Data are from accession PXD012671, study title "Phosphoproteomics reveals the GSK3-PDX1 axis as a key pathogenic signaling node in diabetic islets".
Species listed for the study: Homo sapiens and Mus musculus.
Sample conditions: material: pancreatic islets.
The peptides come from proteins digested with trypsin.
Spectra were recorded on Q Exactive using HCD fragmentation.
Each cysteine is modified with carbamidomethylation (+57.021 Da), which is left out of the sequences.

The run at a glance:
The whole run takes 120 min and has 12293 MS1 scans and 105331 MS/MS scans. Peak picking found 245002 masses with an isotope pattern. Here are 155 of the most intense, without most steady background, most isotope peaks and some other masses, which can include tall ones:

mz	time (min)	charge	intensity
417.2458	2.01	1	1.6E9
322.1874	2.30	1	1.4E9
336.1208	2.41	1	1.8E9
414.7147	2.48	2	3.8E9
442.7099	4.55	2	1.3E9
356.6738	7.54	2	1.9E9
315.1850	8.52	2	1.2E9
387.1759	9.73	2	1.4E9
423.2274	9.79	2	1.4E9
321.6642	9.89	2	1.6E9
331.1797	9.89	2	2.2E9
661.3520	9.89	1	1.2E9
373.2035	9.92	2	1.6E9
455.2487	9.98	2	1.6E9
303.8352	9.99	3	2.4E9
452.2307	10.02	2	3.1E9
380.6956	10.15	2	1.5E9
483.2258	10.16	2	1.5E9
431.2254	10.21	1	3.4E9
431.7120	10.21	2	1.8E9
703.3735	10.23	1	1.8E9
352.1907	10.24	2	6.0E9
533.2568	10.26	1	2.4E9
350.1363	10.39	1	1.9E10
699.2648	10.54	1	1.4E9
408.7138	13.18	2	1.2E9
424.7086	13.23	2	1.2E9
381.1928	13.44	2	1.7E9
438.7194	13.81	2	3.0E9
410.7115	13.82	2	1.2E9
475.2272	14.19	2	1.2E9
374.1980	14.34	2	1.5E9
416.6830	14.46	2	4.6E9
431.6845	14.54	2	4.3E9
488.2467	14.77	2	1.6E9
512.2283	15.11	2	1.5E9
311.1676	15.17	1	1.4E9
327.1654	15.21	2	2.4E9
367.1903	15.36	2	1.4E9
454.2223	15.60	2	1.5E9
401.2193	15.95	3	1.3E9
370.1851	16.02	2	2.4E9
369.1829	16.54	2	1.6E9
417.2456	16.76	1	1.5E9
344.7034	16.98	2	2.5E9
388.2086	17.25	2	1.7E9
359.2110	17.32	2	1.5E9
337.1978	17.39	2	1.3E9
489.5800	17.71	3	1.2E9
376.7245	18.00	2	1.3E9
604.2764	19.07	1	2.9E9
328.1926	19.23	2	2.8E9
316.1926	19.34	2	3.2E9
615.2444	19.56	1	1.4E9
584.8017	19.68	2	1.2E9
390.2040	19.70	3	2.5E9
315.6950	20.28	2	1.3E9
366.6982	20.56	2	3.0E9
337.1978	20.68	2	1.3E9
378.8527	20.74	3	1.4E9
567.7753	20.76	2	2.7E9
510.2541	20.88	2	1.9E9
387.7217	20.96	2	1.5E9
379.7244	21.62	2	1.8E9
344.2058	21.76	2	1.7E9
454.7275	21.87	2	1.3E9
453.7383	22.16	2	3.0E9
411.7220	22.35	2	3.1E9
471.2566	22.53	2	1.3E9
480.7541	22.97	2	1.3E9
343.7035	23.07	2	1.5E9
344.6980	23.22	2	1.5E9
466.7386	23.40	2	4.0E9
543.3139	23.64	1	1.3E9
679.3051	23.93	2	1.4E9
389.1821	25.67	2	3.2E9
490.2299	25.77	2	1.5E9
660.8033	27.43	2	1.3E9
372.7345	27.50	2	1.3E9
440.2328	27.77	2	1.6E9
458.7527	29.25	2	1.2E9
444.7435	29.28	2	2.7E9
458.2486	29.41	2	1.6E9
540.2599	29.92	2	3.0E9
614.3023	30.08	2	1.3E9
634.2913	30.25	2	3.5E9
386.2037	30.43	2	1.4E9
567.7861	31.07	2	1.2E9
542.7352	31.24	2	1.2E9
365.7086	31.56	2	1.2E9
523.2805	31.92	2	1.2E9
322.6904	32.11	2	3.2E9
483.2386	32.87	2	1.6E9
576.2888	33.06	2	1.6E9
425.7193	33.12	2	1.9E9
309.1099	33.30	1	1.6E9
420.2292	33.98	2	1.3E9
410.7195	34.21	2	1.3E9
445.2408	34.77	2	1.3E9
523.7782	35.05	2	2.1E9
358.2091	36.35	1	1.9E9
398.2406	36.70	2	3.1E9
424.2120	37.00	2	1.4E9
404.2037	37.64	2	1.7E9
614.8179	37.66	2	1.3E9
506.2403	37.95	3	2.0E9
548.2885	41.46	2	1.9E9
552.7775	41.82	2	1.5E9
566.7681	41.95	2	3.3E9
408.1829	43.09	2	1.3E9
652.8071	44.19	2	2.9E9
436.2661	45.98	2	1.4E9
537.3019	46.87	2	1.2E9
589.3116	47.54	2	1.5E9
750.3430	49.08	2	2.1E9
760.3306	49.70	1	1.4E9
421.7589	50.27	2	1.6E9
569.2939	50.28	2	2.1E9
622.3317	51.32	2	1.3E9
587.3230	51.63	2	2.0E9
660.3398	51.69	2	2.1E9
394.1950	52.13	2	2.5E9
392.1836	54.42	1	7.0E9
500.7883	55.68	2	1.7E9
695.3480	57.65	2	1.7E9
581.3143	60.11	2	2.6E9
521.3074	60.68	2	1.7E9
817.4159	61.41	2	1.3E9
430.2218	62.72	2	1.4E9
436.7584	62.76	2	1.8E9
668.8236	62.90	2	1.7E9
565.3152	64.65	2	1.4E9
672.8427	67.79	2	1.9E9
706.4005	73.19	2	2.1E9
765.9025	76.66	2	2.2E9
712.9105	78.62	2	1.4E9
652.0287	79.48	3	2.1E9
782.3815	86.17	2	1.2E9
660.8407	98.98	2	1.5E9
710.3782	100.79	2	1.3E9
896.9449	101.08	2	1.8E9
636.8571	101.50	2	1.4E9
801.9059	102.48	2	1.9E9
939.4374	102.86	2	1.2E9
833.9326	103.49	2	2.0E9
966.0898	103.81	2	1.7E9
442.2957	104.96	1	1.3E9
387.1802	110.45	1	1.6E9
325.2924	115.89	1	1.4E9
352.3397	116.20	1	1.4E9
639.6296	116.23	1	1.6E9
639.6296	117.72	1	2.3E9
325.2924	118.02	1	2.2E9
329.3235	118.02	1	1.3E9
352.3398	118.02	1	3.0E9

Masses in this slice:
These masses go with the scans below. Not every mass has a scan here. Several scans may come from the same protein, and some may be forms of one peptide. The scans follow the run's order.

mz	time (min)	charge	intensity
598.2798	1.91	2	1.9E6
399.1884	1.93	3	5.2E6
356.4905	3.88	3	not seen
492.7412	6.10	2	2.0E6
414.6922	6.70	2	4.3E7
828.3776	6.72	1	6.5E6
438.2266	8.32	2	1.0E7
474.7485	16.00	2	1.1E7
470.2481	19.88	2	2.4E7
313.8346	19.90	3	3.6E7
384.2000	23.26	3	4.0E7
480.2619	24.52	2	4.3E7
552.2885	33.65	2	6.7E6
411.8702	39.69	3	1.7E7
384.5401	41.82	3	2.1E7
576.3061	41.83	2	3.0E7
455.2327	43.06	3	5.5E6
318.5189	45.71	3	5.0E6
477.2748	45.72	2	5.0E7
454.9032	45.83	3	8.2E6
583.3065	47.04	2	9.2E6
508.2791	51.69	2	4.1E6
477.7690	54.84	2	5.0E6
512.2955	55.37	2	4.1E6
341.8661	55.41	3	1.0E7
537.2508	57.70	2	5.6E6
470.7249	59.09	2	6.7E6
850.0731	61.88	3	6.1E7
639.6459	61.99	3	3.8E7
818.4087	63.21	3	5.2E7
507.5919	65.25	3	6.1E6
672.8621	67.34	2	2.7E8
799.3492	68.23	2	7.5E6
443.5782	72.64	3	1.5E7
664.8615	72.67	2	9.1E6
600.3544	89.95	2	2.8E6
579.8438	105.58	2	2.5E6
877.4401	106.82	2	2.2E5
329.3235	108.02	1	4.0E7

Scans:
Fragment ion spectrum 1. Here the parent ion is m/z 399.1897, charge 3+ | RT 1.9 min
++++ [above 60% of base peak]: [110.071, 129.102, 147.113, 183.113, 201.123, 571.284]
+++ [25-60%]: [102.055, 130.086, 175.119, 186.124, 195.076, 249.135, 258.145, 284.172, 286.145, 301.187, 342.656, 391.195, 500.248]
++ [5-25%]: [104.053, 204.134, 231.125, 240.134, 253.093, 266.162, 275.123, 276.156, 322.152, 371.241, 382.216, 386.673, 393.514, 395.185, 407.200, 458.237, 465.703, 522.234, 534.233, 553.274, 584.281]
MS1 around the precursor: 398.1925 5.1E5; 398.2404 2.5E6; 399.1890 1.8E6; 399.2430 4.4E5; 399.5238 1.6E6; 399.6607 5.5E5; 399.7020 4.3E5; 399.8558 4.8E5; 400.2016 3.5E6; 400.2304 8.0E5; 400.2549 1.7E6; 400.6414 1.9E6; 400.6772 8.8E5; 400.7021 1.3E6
Candidates, best first:
  KHHEQEMEK	99%
From: Keratin, type I cytoskeletal 23 (KRT23, Q9C075) (or a close relative), a common contaminant
Identified fragments:
  147.11 y1
  276.16 y2
  407.20 y3
  465.70 y7(2+)
  534.23 y8(2+)
  266.16 b2
  395.19 b6(2+)
  129.10 y1-18
  130.09 y1-17
  258.15 y2-18
  249.14 b2-17
  322.15 b5-17(2+)
  386.67 b6-17(2+)
  393.51 prec-17(3+)
  102.06 immonium E
  104.05 immonium M
  110.07 immonium H

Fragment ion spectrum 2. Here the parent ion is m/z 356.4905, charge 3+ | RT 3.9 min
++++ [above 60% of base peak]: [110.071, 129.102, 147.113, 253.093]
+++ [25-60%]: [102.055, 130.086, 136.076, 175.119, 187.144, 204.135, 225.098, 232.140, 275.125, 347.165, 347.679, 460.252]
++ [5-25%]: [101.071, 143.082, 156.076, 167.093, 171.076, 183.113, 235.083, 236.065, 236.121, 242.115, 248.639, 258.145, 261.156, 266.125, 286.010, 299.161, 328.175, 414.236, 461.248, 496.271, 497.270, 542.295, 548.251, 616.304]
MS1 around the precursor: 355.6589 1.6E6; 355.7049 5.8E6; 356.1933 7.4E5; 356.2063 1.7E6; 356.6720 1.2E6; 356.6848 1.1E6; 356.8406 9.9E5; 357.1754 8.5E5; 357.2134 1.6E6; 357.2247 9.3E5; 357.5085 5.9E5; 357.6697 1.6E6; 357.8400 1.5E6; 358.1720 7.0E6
Candidates, best first:
  HHEQEMEK	85%
From: Keratin, type I cytoskeletal 23 (KRT23, Q9C075) (or a close relative), a common contaminant
Identified fragments:
  147.11 y1
  275.13 b2
  129.10 y1-18
  130.09 y1-17
  258.15 y2-18
  101.07 immonium Q
  102.06 immonium E
  110.07 immonium H

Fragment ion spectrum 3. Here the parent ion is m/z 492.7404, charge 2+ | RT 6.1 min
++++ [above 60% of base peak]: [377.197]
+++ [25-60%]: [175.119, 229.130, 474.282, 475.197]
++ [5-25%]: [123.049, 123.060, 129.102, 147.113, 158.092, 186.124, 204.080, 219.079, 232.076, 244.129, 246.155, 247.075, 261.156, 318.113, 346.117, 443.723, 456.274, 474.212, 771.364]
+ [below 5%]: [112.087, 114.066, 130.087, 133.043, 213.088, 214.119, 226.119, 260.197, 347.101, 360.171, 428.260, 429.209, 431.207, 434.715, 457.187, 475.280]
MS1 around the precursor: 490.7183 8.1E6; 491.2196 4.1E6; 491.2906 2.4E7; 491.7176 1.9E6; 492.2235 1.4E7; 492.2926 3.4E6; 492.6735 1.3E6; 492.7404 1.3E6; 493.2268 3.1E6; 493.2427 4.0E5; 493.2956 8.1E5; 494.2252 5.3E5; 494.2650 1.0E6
Candidates, best first:
  NVTEQEHK	85%
From: Zinc finger ZZ-type and EF-hand domain-containing protein 1 (ZZEF1, O43149)
Identified fragments:
  147.11 y1
  771.36 y6
  214.12 b2
  129.10 y1-18
  130.09 y1-17
  186.12 a2

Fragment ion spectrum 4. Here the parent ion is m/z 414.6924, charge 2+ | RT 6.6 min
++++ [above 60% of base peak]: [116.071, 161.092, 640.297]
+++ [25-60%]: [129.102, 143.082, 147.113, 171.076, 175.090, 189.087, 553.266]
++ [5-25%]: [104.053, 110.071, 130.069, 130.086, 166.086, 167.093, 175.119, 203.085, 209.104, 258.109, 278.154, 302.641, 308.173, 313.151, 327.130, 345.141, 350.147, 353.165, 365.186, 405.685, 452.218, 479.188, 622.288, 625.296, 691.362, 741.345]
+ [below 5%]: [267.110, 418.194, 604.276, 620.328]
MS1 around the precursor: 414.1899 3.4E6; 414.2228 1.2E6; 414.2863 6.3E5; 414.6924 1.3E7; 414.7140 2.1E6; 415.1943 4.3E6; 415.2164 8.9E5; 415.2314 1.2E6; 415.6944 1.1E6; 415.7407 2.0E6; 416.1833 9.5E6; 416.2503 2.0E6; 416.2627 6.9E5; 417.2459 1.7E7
Candidates, best first:
  STSTSSMK	99%
From: Microtubule-associated protein 4 (MAP4, P27816)
Identified fragments:
  147.11 y1
  278.15 y2
  365.19 y3
  452.22 y4
  553.27 y5
  640.30 y6
  741.35 y7
  189.09 b2
  129.10 y1-18
  130.09 y1-17
  622.29 y6-18
  171.08 b2-18
  258.11 b3-18
  161.09 a2
  405.69 prec-18(2+)
  104.05 immonium M

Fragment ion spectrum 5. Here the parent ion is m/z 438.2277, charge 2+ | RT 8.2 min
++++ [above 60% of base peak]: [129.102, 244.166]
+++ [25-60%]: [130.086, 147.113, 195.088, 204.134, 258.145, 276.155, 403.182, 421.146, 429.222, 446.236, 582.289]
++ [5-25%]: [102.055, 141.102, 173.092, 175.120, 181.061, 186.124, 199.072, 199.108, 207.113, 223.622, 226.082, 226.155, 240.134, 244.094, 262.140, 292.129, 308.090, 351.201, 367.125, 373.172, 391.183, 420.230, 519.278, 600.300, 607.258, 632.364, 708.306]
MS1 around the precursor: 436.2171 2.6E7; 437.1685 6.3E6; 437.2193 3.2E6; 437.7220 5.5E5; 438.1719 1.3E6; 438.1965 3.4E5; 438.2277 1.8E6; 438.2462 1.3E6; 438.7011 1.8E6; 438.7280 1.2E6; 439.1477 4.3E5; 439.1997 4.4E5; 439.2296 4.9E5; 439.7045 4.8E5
Candidates, best first:
  ENIKDEK	99%
From: Translocation protein SEC62 (SEC62, Q99442)
Identified fragments:
  147.11 y1
  276.16 y2
  391.18 y3
  519.28 y4
  632.36 y5
  244.09 b2
  600.30 b5
  129.10 y1-18
  130.09 y1-17
  258.15 y2-18
  373.17 y3-18
  226.08 b2-18
  582.29 b5-18
  102.06 a1
  429.22 prec-18(2+)

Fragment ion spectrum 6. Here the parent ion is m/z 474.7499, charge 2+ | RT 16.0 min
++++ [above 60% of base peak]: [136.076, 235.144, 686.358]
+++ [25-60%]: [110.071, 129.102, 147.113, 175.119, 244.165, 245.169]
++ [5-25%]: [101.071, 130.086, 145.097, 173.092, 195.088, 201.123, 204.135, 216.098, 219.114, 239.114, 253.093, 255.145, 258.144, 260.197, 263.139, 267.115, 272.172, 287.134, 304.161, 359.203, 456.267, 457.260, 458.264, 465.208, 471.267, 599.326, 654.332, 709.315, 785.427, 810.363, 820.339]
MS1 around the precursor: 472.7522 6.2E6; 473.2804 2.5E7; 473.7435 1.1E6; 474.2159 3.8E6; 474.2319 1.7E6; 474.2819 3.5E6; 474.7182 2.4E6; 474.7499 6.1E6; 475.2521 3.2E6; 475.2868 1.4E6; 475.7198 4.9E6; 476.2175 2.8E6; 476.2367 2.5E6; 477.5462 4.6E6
Candidates, best first:
  YVSQAQPR	99%
From: Urocortin-3 (UCN3, Q969E3)
Identified fragments:
  175.12 y1
  272.17 y2
  471.27 y4
  599.33 y5
  686.36 y6
  785.43 y7
  263.14 b2
  255.15 y2-17
  235.14 a2
  216.10 internal-SQ
  287.13 internal-SQA
  101.07 immonium Q
  136.08 immonium Y

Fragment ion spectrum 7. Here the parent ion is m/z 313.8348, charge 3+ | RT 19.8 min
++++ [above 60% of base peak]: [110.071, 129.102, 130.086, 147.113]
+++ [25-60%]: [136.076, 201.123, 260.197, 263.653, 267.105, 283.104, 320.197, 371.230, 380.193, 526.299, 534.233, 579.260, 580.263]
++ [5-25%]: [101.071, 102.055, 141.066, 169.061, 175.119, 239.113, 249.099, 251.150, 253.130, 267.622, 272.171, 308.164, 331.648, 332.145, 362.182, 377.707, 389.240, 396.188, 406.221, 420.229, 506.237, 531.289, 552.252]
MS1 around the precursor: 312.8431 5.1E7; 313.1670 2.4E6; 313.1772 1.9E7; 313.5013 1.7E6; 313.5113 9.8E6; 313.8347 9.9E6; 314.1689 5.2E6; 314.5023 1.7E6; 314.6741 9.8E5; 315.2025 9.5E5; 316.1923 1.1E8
Candidates, best first:
  QGDIHELK	99%
From: Keratin, type I cytoskeletal 23 (KRT23, Q9C075) (or a close relative), a common contaminant
Identified fragments:
  147.11 y1
  260.20 y2
  389.24 y3
  526.30 y4
  263.65 y4(2+)
  320.20 y5(2+)
  377.71 y6(2+)
  406.22 y7(2+)
  129.10 y1-18
  130.09 y1-17
  371.23 y3-18
  169.06 b2-17
  283.10 b3-18
  396.19 b4-18
  534.23 b5-17
  267.62 b5-17(2+)
  331.65 b6-18(2+)
  101.07 a1
  251.15 internal-IH
  362.18 internal-IHE-18
  380.19 internal-IHE
  102.06 immonium E
  110.07 immonium H

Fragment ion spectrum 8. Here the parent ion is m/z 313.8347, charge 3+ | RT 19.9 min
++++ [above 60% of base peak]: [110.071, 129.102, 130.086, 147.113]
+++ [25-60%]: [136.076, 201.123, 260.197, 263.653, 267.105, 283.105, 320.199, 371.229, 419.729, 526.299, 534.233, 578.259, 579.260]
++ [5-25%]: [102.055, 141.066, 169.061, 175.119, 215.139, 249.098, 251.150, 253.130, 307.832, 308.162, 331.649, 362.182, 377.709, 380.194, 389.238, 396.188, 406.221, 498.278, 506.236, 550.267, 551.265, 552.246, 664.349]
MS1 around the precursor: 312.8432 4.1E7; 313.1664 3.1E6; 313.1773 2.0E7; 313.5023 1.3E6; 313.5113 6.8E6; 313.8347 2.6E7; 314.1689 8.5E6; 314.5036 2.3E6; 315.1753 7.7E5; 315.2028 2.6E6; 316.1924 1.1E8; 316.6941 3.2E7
Same precursor as scan 7 and at about the same time. The peaks in common include scan 7's y1, y2, y3, y4, y4(2+), y5(2+), y6(2+) and y7(2+).
Candidates, best first:
  QGDIHELK	99%
From: Keratin, type I cytoskeletal 23 (KRT23, Q9C075) (or a close relative), a common contaminant
Identified fragments:
  147.11 y1
  260.20 y2
  389.24 y3
  526.30 y4
  263.65 y4(2+)
  320.20 y5(2+)
  377.71 y6(2+)
  406.22 y7(2+)
  129.10 y1-18
  130.09 y1-17
  371.23 y3-18
  169.06 b2-17
  283.11 b3-18
  396.19 b4-18
  534.23 b5-17
  331.65 b6-18(2+)
  307.83 prec-18(3+)
  308.16 prec-17(3+)
  251.15 internal-IH
  362.18 internal-IHE-18
  380.19 internal-IHE
  102.06 immonium E
  110.07 immonium H

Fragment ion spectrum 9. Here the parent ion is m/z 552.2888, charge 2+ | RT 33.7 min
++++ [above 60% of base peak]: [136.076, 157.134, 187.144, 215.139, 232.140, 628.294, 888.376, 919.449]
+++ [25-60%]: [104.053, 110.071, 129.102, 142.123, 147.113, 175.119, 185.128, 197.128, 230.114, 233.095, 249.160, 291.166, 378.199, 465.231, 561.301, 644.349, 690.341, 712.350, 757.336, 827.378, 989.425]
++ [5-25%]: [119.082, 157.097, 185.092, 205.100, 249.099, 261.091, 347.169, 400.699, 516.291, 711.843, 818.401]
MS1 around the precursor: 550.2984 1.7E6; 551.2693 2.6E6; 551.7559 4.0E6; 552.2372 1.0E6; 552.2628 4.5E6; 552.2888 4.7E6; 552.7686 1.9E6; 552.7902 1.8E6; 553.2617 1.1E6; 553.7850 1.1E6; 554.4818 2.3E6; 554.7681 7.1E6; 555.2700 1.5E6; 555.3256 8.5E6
Candidates, best first:
  AITQETIN[Deamidated]GR	99%
From: Keratin, type I cytoskeletal 23 (KRT23, Q9C075) (or a close relative), a common contaminant
Identified fragments:
  175.12 y1
  232.14 y2
  347.17 y3
  561.30 y5
  690.34 y6
  818.40 y7
  919.45 y8
  185.13 b2
  400.70 y7-18(2+)
  157.13 a2

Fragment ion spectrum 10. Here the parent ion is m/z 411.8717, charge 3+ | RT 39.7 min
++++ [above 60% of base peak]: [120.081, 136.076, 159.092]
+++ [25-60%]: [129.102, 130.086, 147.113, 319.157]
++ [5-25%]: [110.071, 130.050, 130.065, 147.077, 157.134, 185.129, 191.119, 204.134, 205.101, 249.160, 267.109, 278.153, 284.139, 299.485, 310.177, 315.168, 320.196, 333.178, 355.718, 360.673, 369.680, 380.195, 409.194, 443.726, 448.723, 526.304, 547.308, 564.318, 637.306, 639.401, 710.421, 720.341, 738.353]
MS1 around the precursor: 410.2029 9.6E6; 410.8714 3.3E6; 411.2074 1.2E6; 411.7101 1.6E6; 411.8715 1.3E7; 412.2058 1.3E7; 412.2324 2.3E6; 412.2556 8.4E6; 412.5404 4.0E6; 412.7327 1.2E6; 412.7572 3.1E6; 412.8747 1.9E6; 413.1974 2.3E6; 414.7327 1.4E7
Candidates, best first:
  HRDLDTWYK	99%
From: Keratin, type I cytoskeletal 23 (KRT23, Q9C075) (or a close relative), a common contaminant
Identified fragments:
  147.11 y1
  310.18 y2
  409.19 b3
  205.10 b3(2+)
  637.31 b5
  319.16 b5(2+)
  738.35 b6
  369.68 b6(2+)
  129.10 y1-18
  130.09 y1-17
  147.08 y2-17(2+)
  720.34 b6-18
  360.67 b6-18(2+)
  110.07 immonium H
  136.08 immonium Y
  159.09 immonium W

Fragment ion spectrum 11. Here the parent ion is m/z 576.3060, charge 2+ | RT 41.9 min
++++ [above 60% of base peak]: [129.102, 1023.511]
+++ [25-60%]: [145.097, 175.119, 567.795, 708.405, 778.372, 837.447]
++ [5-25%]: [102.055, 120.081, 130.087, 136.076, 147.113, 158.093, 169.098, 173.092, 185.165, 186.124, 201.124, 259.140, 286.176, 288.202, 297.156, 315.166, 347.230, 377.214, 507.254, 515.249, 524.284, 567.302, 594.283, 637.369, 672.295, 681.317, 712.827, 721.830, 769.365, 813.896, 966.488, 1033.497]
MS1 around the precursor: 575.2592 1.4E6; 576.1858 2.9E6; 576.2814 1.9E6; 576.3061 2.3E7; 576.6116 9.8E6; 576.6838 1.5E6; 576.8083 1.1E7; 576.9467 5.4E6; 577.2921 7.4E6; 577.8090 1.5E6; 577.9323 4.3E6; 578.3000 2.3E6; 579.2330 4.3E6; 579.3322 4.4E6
Candidates, best first:
  KGEEALFTTR	99%
From: Translocation protein SEC62 (SEC62, Q99442)
Identified fragments:
  175.12 y1
  377.21 y3
  524.28 y4
  637.37 y5
  708.41 y6
  837.45 y7
  966.49 y8
  1023.51 y9
  186.12 b2
  315.17 b3
  515.25 b5
  158.09 y1-17
  259.14 y2-17
  507.25 y4-17
  169.10 b2-17
  297.16 b3-18
  567.30 prec-18(2+)
  567.80 prec-17(2+)
  102.06 immonium E
  120.08 immonium F

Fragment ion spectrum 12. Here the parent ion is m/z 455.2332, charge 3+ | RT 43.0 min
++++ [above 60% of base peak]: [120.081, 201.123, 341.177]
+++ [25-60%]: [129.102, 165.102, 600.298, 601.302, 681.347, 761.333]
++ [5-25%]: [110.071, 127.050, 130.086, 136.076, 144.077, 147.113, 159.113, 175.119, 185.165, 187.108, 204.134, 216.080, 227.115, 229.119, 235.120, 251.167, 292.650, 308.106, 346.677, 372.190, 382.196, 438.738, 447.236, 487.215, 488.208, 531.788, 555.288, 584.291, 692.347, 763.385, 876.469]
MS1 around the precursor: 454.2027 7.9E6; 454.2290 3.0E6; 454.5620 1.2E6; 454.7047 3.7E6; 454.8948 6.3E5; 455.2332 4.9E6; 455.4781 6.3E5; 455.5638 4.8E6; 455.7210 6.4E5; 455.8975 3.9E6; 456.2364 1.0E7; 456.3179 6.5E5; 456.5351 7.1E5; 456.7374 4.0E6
Candidates, best first:
  N[Deamidated]ICVLAHVDHGK	98%
From: Elongation factor-like GTPase 1 (EFL1, Q7Z2Z2)
Identified fragments:
  147.11 y1
  204.13 y2
  555.29 y5
  692.35 y6
  346.68 y6(2+)
  763.39 y7
  382.20 y7(2+)
  876.47 y8
  438.74 y8(2+)
  229.12 b2
  601.30 b5
  129.10 y1-18
  130.09 y1-17
  187.11 y2-17
  201.12 a2
  110.07 immonium H

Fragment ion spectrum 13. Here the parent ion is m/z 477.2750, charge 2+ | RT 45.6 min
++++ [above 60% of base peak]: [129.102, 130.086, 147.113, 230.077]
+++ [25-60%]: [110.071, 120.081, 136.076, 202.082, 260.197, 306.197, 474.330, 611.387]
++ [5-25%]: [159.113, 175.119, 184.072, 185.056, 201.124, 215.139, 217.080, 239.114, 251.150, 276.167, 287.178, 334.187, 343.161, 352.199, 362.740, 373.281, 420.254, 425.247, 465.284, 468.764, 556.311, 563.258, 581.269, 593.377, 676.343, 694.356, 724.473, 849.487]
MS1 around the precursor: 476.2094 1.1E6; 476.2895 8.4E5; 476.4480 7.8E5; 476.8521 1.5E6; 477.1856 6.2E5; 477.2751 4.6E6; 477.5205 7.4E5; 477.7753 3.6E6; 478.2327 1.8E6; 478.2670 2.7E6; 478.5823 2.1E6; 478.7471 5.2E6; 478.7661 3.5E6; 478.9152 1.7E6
Candidates, best first:
  NDIHTLLK	99%
From: Eukaryotic translation elongation factor 1 epsilon-1 (EEF1E1, O43324)
Identified fragments:
  147.11 y1
  260.20 y2
  373.28 y3
  474.33 y4
  611.39 y5
  306.20 y5(2+)
  724.47 y6
  362.74 y6(2+)
  420.25 y7(2+)
  230.08 b2
  343.16 b3
  581.27 b5
  694.36 b6
  129.10 y1-18
  130.09 y1-17
  593.38 y5-18
  563.26 b5-18
  676.34 b6-18
  202.08 a2
  468.76 prec-17(2+)
  215.14 internal-TL
  239.11 internal-HT
  251.15 internal-IH
  334.19 internal-IHT-18
  352.20 internal-IHT
  465.28 internal-IHTL
  110.07 immonium H

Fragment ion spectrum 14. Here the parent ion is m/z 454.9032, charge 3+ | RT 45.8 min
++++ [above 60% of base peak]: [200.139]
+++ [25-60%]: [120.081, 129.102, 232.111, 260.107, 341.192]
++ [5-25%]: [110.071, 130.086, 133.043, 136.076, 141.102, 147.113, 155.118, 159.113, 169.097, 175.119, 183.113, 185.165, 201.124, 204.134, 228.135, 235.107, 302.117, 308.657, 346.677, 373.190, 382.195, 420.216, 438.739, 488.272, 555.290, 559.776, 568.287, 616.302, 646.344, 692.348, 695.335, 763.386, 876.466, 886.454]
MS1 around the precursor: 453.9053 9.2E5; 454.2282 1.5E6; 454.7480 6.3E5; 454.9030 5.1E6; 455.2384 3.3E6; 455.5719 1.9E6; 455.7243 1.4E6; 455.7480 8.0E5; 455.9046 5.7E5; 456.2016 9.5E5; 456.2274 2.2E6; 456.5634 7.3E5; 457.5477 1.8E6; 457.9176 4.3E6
Against scan 12, this peptide measures about 0.99 Da lighter. Recurring here: scan 12's y2, y5, y6, y6(2+), y7, y7(2+), y8 and y8(2+). Moved by the same mass: scan 12's b2 to 228.14.
Candidates, best first:
  NICVLAHVDHGK	99%
From: Elongation factor-like GTPase 1 (EFL1, Q7Z2Z2)
Identified fragments:
  147.11 y1
  204.13 y2
  341.19 y3
  555.29 y5
  692.35 y6
  346.68 y6(2+)
  763.39 y7
  382.20 y7(2+)
  876.47 y8
  438.74 y8(2+)
  488.27 y9(2+)
  568.29 y10(2+)
  228.14 b2
  129.10 y1-18
  130.09 y1-17
  373.19 y7-18(2+)
  559.78 y10-17(2+)
  200.14 a2
  232.11 internal-CV-28
  260.11 internal-CV
  110.07 immonium H
  133.04 immonium C(cam)

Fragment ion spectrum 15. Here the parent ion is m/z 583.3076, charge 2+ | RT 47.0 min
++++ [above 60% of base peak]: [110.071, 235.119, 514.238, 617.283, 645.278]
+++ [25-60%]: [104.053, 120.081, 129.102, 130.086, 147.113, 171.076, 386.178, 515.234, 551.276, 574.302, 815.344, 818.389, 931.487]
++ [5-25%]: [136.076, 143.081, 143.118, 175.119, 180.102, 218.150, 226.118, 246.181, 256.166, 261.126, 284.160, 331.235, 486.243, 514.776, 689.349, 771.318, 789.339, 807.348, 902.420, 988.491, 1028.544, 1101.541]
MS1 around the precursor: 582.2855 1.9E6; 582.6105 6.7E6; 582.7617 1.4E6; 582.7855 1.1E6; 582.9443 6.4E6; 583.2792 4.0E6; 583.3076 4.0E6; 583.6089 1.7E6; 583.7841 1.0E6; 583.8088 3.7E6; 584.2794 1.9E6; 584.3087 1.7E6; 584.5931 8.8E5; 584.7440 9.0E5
Candidates, best first:
  HPSEMPQLVK	99%
From: Elongation factor-like GTPase 1 (EFL1, Q7Z2Z2)
Identified fragments:
  147.11 y1
  246.18 y2
  931.49 y8
  1028.54 y9
  514.78 y9(2+)
  235.12 b2
  807.35 b7
  129.10 y1-18
  130.09 y1-17
  789.34 b7-18
  902.42 b8-18
  574.30 prec-18(2+)
  104.05 immonium M
  110.07 immonium H

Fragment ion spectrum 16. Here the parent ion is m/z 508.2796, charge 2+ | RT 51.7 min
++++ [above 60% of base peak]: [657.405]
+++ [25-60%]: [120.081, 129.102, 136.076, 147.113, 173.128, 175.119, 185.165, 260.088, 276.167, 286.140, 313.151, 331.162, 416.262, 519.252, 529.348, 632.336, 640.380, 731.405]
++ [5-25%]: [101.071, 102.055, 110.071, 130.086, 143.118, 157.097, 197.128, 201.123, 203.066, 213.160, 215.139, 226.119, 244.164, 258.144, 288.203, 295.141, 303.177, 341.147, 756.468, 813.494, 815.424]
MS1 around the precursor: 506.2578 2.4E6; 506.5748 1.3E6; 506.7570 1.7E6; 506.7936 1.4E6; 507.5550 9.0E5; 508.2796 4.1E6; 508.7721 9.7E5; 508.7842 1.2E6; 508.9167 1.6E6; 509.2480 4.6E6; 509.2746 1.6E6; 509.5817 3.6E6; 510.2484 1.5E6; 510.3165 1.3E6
Candidates, best first:
  SN[Deamidated]GVQLLQR	98%
From: Protein unc-45 homolog A (UNC45A, Q9H3U1)
Identified fragments:
  175.12 y1
  303.18 y2
  416.26 y3
  529.35 y4
  657.41 y5
  756.47 y6
  813.49 y7
  203.07 b2
  260.09 b3
  640.38 y5-17
  341.15 b4-18
  101.07 immonium Q

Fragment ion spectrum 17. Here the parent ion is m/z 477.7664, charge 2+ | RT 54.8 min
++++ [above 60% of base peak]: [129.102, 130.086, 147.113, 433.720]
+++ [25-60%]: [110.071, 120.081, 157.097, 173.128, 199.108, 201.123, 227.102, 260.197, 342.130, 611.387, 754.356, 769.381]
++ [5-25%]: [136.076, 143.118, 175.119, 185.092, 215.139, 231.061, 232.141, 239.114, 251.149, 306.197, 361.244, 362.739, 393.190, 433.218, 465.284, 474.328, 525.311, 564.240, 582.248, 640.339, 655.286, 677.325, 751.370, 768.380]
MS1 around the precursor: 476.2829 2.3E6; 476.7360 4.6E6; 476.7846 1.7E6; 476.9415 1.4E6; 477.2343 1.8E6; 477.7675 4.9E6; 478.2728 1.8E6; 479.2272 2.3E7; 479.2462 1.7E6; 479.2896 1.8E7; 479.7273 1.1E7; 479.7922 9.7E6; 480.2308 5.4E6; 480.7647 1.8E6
Compared with scan 13, the neutral mass is about 0.98 Da heavier. The peaks in common include that scan's y1, y2, y4, y5, y5(2+) and y6(2+). Moved by the same mass: that scan's b2 to 231.06, b5 to 582.25.
Candidates, best first:
  N[Deamidated]DIHTLLK	98%
From: Eukaryotic translation elongation factor 1 epsilon-1 (EEF1E1, O43324)
Identified fragments:
  147.11 y1
  260.20 y2
  474.33 y4
  611.39 y5
  306.20 y5(2+)
  362.74 y6(2+)
  231.06 b2
  582.25 b5
  129.10 y1-18
  130.09 y1-17
  564.24 b5-18
  677.33 b6-18
  465.28 internal-IHTL
  110.07 immonium H

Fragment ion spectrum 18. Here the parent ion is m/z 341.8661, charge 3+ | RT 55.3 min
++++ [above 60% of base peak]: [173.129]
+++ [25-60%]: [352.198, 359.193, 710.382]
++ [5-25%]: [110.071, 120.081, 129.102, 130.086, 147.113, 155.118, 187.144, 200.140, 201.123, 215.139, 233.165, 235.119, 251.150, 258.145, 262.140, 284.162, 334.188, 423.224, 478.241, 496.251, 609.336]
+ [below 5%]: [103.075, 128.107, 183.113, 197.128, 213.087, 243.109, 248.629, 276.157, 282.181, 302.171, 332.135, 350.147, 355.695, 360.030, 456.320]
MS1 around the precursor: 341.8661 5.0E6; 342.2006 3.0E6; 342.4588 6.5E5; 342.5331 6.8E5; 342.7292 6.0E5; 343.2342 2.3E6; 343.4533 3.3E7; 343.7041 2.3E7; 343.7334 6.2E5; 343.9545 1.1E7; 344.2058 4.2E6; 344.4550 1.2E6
Candidates, best first:
  LSLTLHPDK	99%
From: DnaJ homolog subfamily C member 1 (DNAJC1, Q96KC8)
Identified fragments:
  147.11 y1
  262.14 y2
  359.19 y3
  496.25 y4
  248.63 y4(2+)
  609.34 y5
  710.38 y6
  355.70 y6(2+)
  201.12 b2
  129.10 y1-18
  130.09 y1-17
  478.24 y4-18
  183.11 b2-18
  173.13 a2
  187.14 internal-LT-28
  197.13 internal-LT-18
  213.09 internal-PD
  215.14 internal-LT
  235.12 internal-HP
  251.15 internal-LH
  284.16 internal-SLT-18
  302.17 internal-SLT
  334.19 internal-TLH-18
  350.15 internal-HPD
  352.20 internal-TLH
  110.07 immonium H

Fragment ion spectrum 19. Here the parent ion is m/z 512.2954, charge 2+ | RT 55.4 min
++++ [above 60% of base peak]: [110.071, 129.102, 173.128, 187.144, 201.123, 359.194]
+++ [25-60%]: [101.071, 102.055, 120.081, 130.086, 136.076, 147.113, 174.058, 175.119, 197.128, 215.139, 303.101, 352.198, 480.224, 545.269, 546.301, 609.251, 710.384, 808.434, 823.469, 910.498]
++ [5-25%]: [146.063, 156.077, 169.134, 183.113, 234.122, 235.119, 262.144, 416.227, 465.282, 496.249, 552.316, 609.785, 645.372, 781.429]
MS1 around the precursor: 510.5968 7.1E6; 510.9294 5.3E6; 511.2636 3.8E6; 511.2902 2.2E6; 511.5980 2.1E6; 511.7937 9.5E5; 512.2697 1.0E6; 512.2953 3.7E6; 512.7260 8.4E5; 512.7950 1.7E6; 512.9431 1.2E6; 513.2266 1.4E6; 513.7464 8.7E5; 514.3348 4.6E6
Same neutral mass as scan 18, in a different charge state and at about the same time. Shared peaks include that scan's b2, y1, y3, y4 and y6.
Candidates, best first:
  LSLTLHPDK	99%
From: DnaJ homolog subfamily C member 1 (DNAJC1, Q96KC8)
Identified fragments:
  147.11 y1
  359.19 y3
  496.25 y4
  710.38 y6
  823.47 y7
  910.50 y8
  201.12 b2
  129.10 y1-18
  130.09 y1-17
  183.11 b2-18
  173.13 a2
  187.14 internal-LT-28
  197.13 internal-LT-18
  215.14 internal-LT
  235.12 internal-HP
  352.20 internal-TLH
  465.28 internal-LTLH
  110.07 immonium H

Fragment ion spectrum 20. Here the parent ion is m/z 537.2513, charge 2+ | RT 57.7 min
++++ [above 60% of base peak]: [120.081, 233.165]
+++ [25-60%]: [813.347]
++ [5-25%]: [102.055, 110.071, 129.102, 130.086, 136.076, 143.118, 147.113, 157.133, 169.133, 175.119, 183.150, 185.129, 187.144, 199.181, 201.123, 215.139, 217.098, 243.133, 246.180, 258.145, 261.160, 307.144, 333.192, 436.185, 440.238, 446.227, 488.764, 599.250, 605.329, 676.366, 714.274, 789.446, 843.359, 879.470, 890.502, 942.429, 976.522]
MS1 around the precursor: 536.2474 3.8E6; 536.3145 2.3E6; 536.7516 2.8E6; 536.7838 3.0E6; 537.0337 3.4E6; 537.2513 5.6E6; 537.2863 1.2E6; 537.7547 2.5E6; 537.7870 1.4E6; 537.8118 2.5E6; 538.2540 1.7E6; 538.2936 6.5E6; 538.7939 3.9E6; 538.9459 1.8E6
Candidates, best first:
  FIVDYCEK	99%
From: KIF-binding protein (KIFBP, Q96EK5)
Identified fragments:
  147.11 y1
  436.19 y3
  599.25 y4
  714.27 y5
  813.35 y6
  261.16 b2
  129.10 y1-18
  130.09 y1-17
  258.15 y2-18
  233.17 a2
  102.06 immonium E
  120.08 immonium F
  136.08 immonium Y

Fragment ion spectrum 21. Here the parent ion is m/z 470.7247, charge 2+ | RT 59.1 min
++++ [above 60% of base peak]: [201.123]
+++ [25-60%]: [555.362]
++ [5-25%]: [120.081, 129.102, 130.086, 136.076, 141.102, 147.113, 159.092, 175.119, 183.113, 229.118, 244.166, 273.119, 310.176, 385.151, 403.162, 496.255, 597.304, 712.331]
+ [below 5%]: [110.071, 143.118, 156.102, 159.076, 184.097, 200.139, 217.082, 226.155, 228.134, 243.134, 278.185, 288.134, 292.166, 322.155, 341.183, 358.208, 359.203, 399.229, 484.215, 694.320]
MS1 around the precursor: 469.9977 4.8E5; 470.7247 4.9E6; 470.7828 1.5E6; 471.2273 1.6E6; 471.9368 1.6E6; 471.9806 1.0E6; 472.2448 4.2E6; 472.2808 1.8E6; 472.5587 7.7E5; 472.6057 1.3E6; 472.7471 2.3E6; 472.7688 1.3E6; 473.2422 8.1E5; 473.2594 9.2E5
Candidates, best first:
  DLDTWYK	99%
From: Keratin, type I cytoskeletal 23 (KRT23, Q9C075) (or a close relative), a common contaminant
Identified fragments:
  147.11 y1
  310.18 y2
  496.26 y3
  597.30 y4
  712.33 y5
  229.12 b2
  129.10 y1-18
  130.09 y1-17
  292.17 y2-18
  694.32 y5-18
  201.12 a2
  217.08 internal-DT
  288.13 internal-TW
  385.15 internal-DTW-18
  403.16 internal-DTW
  136.08 immonium Y
  159.09 immonium W

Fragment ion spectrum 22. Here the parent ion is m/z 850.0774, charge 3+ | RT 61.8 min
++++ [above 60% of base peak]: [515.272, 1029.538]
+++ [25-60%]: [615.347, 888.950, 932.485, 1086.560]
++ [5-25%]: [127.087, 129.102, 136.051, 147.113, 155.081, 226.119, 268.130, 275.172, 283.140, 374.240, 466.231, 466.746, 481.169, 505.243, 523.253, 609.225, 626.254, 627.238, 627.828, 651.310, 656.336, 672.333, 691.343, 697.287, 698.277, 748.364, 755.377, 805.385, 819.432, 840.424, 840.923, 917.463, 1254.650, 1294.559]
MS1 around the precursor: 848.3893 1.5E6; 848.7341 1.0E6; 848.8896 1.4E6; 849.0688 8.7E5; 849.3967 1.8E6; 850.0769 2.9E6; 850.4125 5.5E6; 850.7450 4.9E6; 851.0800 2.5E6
Candidates, best first: no peptide assigned

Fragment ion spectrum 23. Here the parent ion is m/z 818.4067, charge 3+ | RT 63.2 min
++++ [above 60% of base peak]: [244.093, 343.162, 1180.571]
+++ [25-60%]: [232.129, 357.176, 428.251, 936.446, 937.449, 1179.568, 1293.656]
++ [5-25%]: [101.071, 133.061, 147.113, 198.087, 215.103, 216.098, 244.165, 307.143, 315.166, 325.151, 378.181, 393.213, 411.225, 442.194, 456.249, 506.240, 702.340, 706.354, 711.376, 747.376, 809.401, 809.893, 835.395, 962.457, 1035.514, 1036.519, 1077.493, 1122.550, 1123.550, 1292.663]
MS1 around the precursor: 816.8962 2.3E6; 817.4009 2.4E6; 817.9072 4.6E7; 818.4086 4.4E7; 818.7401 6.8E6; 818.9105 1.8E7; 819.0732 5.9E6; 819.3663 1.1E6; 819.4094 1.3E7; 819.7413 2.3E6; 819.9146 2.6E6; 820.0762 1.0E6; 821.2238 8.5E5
Candidates, best first:
  LAAAQGQAPLEPTQDGSAIETCPK	90%
From: Elongation factor-like GTPase 1 (EFL1, Q7Z2Z2)
Identified fragments:
  147.11 y1
  244.17 y2
  747.38 y6
  962.46 y9
  1077.49 y10
  702.34 y13(2+)
  711.38 b8
  101.07 immonium Q

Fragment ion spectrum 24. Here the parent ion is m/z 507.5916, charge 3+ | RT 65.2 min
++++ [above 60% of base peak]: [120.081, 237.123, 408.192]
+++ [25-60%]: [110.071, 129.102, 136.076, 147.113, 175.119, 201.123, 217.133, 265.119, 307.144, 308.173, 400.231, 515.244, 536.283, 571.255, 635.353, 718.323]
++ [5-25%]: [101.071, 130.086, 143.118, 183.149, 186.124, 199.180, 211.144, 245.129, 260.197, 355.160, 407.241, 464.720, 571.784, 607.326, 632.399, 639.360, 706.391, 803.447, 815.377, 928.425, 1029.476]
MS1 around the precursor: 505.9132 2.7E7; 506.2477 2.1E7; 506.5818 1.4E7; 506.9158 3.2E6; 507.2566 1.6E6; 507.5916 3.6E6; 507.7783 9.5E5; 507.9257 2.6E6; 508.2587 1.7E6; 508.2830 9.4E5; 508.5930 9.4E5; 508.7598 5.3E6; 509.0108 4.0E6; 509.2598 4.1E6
Candidates, best first:
  VAHVEVAPFYTCK	99%
From: Solute carrier family 53 member 1 (XPR1, Q9UBH6)
Identified fragments:
  147.11 y1
  307.14 y2
  408.19 y3
  571.26 y4
  718.32 y5
  815.38 y6
  308.17 b3
  407.24 b4
  536.28 b5
  635.35 b6
  706.39 b7
  803.45 b8
  129.10 y1-18
  130.09 y1-17
  143.12 a2
  217.13 internal-PF-28
  237.12 internal-YT-28
  245.13 internal-PF
  265.12 internal-YT
  110.07 immonium H
  120.08 immonium F
  136.08 immonium Y

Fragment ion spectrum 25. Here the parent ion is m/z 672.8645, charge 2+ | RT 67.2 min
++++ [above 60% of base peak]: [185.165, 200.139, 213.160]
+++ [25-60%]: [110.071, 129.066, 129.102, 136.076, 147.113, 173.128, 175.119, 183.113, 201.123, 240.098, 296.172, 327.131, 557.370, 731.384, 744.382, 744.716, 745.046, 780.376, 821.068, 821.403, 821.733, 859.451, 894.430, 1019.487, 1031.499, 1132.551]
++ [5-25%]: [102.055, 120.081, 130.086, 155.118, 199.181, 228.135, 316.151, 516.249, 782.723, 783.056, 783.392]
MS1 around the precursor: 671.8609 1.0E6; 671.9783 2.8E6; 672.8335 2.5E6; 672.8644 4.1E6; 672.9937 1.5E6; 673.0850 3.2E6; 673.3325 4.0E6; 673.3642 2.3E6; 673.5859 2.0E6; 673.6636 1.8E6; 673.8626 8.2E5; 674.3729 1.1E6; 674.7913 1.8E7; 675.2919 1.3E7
Candidates, best first:
  LVLCQVN[Deamidated]EIQK	55%
  LVLCQVNEIQ[Deamidated]K	35%
  LVLCQ[Deamidated]VNEIQK	5%
From: Keratin, type I cytoskeletal 23 (KRT23, Q9C075) (or a close relative), a common contaminant
Identified fragments, taking the likeliest candidate:
  147.11 y1
  731.38 y6
  859.45 y7
  1019.49 y8
  1132.55 y9
  213.16 b2
  129.10 y1-18
  130.09 y1-17
  185.17 a2
  102.06 immonium E

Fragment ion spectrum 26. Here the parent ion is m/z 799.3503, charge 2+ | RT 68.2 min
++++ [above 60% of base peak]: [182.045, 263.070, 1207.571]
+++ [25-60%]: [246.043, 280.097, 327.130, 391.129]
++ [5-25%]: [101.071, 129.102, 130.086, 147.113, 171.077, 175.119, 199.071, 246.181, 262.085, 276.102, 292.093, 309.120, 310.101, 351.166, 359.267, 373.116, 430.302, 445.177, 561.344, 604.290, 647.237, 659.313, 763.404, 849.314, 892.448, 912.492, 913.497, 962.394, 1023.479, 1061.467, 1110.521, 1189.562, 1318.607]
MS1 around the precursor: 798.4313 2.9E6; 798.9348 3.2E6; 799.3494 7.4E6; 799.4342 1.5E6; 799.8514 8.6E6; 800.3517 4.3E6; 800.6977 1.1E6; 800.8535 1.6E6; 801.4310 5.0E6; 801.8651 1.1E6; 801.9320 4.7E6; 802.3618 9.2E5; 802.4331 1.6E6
Candidates, best first:
  DM[Oxidation]QPSMESDMALVK	99%
From: Microtubule-associated protein 4 (MAP4, P27816)
Identified fragments:
  147.11 y1
  246.18 y2
  359.27 y3
  430.30 y4
  561.34 y5
  763.40 y7
  892.45 y8
  1023.48 y9
  1110.52 y10
  1207.57 y11
  604.29 y11(2+)
  263.07 b2
  391.13 b3
  129.10 y1-18
  130.09 y1-17
  1189.56 y11-18
  1318.61 y12-17
  659.31 y12-18(2+)
  199.07 b2-64
  327.13 b3-64
  373.12 b3-18
  276.10 internal-M[Oxidation]Q
  445.18 internal-PSME
  647.24 internal-PSMESD
  101.07 immonium Q

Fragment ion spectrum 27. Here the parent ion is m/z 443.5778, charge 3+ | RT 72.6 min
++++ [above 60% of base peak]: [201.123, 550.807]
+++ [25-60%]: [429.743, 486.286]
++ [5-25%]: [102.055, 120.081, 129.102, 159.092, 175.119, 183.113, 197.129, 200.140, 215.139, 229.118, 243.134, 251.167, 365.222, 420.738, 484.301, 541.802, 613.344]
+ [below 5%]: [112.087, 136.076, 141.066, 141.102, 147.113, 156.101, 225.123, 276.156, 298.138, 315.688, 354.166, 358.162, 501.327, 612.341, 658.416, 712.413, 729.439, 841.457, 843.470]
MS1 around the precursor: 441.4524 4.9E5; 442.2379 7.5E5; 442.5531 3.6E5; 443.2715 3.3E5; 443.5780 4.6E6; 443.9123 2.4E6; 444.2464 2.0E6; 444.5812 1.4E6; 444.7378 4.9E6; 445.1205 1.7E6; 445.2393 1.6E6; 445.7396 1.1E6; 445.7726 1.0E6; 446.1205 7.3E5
Candidates, best first:
  DLEIEVEGLRR	99%
From: Keratin, type I cytoskeletal 23 (KRT23, Q9C075) (or a close relative), a common contaminant
Identified fragments:
  175.12 y1
  501.33 y4
  251.17 y4(2+)
  315.69 y5(2+)
  729.44 y6
  365.22 y6(2+)
  429.74 y7(2+)
  486.29 y8(2+)
  550.81 y9(2+)
  229.12 b2
  358.16 b3
  484.30 y4-17
  613.34 y5-17
  712.41 y6-17
  841.46 y7-17
  420.74 y7-18(2+)
  541.80 y9-18(2+)
  201.12 a2
  215.14 internal-LE-28
  225.12 internal-LE-18
  243.13 internal-LE
  102.06 immonium E
  112.09 immonium R-17

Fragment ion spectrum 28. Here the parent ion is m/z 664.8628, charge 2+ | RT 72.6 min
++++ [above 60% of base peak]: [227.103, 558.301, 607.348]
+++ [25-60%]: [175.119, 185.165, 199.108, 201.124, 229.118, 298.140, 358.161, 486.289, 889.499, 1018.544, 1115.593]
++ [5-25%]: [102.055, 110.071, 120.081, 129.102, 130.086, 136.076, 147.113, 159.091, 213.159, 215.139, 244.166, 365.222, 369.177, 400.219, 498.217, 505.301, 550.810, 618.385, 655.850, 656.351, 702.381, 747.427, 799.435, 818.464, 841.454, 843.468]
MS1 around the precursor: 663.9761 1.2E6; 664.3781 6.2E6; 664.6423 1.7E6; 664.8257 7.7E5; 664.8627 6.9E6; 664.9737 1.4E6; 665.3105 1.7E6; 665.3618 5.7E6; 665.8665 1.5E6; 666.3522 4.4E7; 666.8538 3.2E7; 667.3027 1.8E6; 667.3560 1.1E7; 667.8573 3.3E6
The same neutral mass as scan 27, in a different charge state and at about the same time. Recurring here: that scan's b2, b3, y1, y6(2+), y8(2+) and y9(2+).
Candidates, best first:
  DLEIEVEGLRR	99%
From: Keratin, type I cytoskeletal 23 (KRT23, Q9C075) (or a close relative), a common contaminant
Identified fragments:
  175.12 y1
  365.22 y6(2+)
  486.29 y8(2+)
  550.81 y9(2+)
  607.35 y10(2+)
  229.12 b2
  358.16 b3
  841.45 y7-17
  201.12 a2
  656.35 prec-17(2+)
  102.06 immonium E
Apparently also in the isolation window: LVPEAAEITASVK, 2+, precursor 664.38. Ions: y1 147.11, b2 213.16, y5 505.30, y6 618.39, y7 747.43, y8 818.46, y9 889.50, y10 1018.54, y11 1115.59

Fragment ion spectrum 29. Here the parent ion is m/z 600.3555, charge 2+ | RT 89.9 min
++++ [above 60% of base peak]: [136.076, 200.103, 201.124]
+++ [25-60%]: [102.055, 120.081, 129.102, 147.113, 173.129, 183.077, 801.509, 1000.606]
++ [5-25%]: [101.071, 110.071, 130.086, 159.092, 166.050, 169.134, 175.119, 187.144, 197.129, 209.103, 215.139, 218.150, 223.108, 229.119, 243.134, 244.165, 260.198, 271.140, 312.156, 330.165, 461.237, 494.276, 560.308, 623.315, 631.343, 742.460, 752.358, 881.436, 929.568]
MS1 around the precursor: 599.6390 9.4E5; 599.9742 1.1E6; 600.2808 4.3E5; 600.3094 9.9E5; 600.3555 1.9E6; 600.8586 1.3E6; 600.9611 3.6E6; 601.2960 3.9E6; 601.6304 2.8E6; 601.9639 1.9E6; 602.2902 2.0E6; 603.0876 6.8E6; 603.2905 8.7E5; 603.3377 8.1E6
Candidates, best first:
  AQAQSILEVLK	99%
From: Zinc finger ZZ-type and EF-hand domain-containing protein 1 (ZZEF1, O43149)
Identified fragments:
  147.11 y1
  260.20 y2
  801.51 y7
  929.57 y8
  1000.61 y9
  200.10 b2
  271.14 b3
  129.10 y1-18
  130.09 y1-17
  183.08 b2-17
  101.07 immonium Q
  102.06 immonium E

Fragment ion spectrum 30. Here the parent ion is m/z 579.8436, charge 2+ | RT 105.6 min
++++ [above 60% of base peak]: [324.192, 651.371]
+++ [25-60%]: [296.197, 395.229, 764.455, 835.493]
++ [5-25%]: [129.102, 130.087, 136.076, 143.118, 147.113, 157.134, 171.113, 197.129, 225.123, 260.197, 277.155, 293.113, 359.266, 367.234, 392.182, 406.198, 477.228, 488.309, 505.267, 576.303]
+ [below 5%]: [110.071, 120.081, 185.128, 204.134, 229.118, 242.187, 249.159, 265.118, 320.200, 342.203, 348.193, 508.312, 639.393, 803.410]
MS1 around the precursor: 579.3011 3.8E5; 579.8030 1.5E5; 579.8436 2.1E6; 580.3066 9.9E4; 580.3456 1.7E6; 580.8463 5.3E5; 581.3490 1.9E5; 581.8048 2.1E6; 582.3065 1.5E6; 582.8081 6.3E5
Candidates, best first:
  [Gln->pyro-Glu]-QLVAIYEVLK	99%
From: DnaJ homolog subfamily C member 1 (DNAJC1, Q96KC8)
Identified fragments:
  147.11 y1
  260.20 y2
  359.27 y3
  488.31 y4
  651.37 y5
  764.46 y6
  835.49 y7
  225.12 b2
  324.19 b3
  395.23 b4
  508.31 b5
  129.10 y1-18
  130.09 y1-17
  242.19 y2-18
  197.13 a2
  296.20 a3
  367.23 a4
  143.12 internal-VA-28
  157.13 internal-AI-28
  171.11 internal-VA
  185.13 internal-AI
  229.12 internal-EV
  249.16 internal-IY-28
  265.12 internal-YE-28
  277.16 internal-IY
  293.11 internal-YE
  342.20 internal-EVL
  348.19 internal-AIY
  392.18 internal-YEV
  406.20 internal-IYE
  505.27 internal-IYEV
  136.08 immonium Y

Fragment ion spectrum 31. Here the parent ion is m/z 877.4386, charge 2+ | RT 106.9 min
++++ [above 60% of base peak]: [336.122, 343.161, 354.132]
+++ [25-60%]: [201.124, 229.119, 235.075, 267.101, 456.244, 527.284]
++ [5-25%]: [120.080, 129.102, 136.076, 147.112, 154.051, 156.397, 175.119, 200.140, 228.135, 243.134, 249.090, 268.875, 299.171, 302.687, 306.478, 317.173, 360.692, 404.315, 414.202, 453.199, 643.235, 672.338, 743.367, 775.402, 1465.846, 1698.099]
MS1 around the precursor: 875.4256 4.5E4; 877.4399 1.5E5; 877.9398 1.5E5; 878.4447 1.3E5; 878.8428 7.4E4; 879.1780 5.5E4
Candidates, best first:
  DINLASFIEQVAVSM[Oxidation]T	90%
From: Pterin-4-alpha-carbinolamine dehydratase (PCBD1, P61457)
Identified fragments:
  267.10 y2
  354.13 y3
  453.20 y4
  229.12 b2
  343.16 b3
  456.24 b4
  527.28 b5
  249.09 y2-18
  336.12 y3-18
  743.37 b7-18
  201.12 a2
  200.14 internal-IN-28
  228.14 internal-IN
  235.08 internal-SM[Oxidation]
  243.13 internal-IE
  299.17 internal-NLA
  120.08 immonium F

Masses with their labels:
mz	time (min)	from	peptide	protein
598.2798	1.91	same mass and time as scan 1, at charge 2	KHHEQEMEK	KRT23 (or a close relative), a contaminant
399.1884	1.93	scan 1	KHHEQEMEK	KRT23 (or a close relative), a contaminant
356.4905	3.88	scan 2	HHEQEMEK	KRT23 (or a close relative), a contaminant
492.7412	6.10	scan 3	NVTEQEHK	ZZEF1
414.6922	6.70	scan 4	STSTSSMK	MAP4
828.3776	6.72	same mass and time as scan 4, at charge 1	STSTSSMK	MAP4
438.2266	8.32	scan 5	ENIKDEK	SEC62
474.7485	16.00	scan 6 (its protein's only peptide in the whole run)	YVSQAQPR	UCN3 (rests on one peptide)
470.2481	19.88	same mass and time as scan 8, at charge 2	QGDIHELK	KRT23 (or a close relative), a contaminant
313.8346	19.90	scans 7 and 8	QGDIHELK	KRT23 (or a close relative), a contaminant
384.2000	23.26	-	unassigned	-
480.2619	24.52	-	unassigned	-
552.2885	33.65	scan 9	AITQETIN[Deamidated]GR	KRT23 (or a close relative), a contaminant
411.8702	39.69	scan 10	HRDLDTWYK	KRT23 (or a close relative), a contaminant
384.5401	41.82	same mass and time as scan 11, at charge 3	KGEEALFTTR	SEC62
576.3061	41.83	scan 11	KGEEALFTTR	SEC62
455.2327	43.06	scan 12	N[Deamidated]ICVLAHVDHGK	EFL1
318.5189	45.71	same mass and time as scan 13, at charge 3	NDIHTLLK	EEF1E1
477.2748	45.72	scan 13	NDIHTLLK	EEF1E1
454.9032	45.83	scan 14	NICVLAHVDHGK	EFL1
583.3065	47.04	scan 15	HPSEMPQLVK	EFL1
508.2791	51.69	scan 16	SN[Deamidated]GVQLLQR	UNC45A
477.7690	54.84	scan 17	N[Deamidated]DIHTLLK	EEF1E1
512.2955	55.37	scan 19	LSLTLHPDK	DNAJC1
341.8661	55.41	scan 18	LSLTLHPDK	DNAJC1
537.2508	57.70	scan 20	FIVDYCEK	KIFBP
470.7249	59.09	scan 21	DLDTWYK	KRT23 (or a close relative), a contaminant
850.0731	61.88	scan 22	unassigned	-
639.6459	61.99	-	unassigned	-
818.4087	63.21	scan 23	LAAAQGQAPLEPTQDGSAIETCPK	EFL1
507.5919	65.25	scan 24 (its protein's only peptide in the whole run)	VAHVEVAPFYTCK	XPR1 (rests on one peptide)
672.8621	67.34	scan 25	LVLCQVN[Deamidated]EIQK (site uncertain)	KRT23 (or a close relative), a contaminant
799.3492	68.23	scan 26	DM[Oxidation]QPSMESDMALVK	MAP4
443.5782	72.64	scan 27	DLEIEVEGLRR	KRT23 (or a close relative), a contaminant
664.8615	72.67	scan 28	DLEIEVEGLRR	KRT23 (or a close relative), a contaminant
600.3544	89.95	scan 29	AQAQSILEVLK	ZZEF1
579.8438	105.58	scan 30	[Gln->pyro-Glu]-QLVAIYEVLK	DNAJC1
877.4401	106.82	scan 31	DINLASFIEQVAVSM[Oxidation]T	PCBD1
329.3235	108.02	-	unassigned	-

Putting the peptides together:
- Scans 1, 2, 7, 8, 9, 10, 21, 25, 27 and 28: 8 peptides of Keratin, type I cytoskeletal 23 (KRT23, Q9C075), a common contaminant. These scans cover residues 170-180, 208-216, 256-264, 284-291 and 400-420 of its 422 residues.
- Scans 3 and 29: 2 peptides of Zinc finger ZZ-type and EF-hand domain-containing protein 1 (ZZEF1, O43149). These scans cover residues 883-890 and 1583-1593 of its 2961 residues.
- Scans 4 and 26: 2 peptides of Microtubule-associated protein 4 (MAP4, P27816). These scans cover residues 291-304 and 863-870 of its 1152 residues.
- Scans 5 and 11: 2 peptides of Translocation protein SEC62 (SEC62, Q99442). These scans cover residues 66-75 and 128-134 of its 399 residues.
- Scans 12, 14, 15 and 23: 3 peptides of Elongation factor-like GTPase 1 (EFL1, Q7Z2Z2). These scans cover residues 21-32, 453-476 and 626-635 of its 1120 residues.
- Scans 18, 19 and 30: 2 peptides of DnaJ homolog subfamily C member 1 (DNAJC1, Q96KC8). These scans cover residues 88-96 and 108-117 of its 554 residues.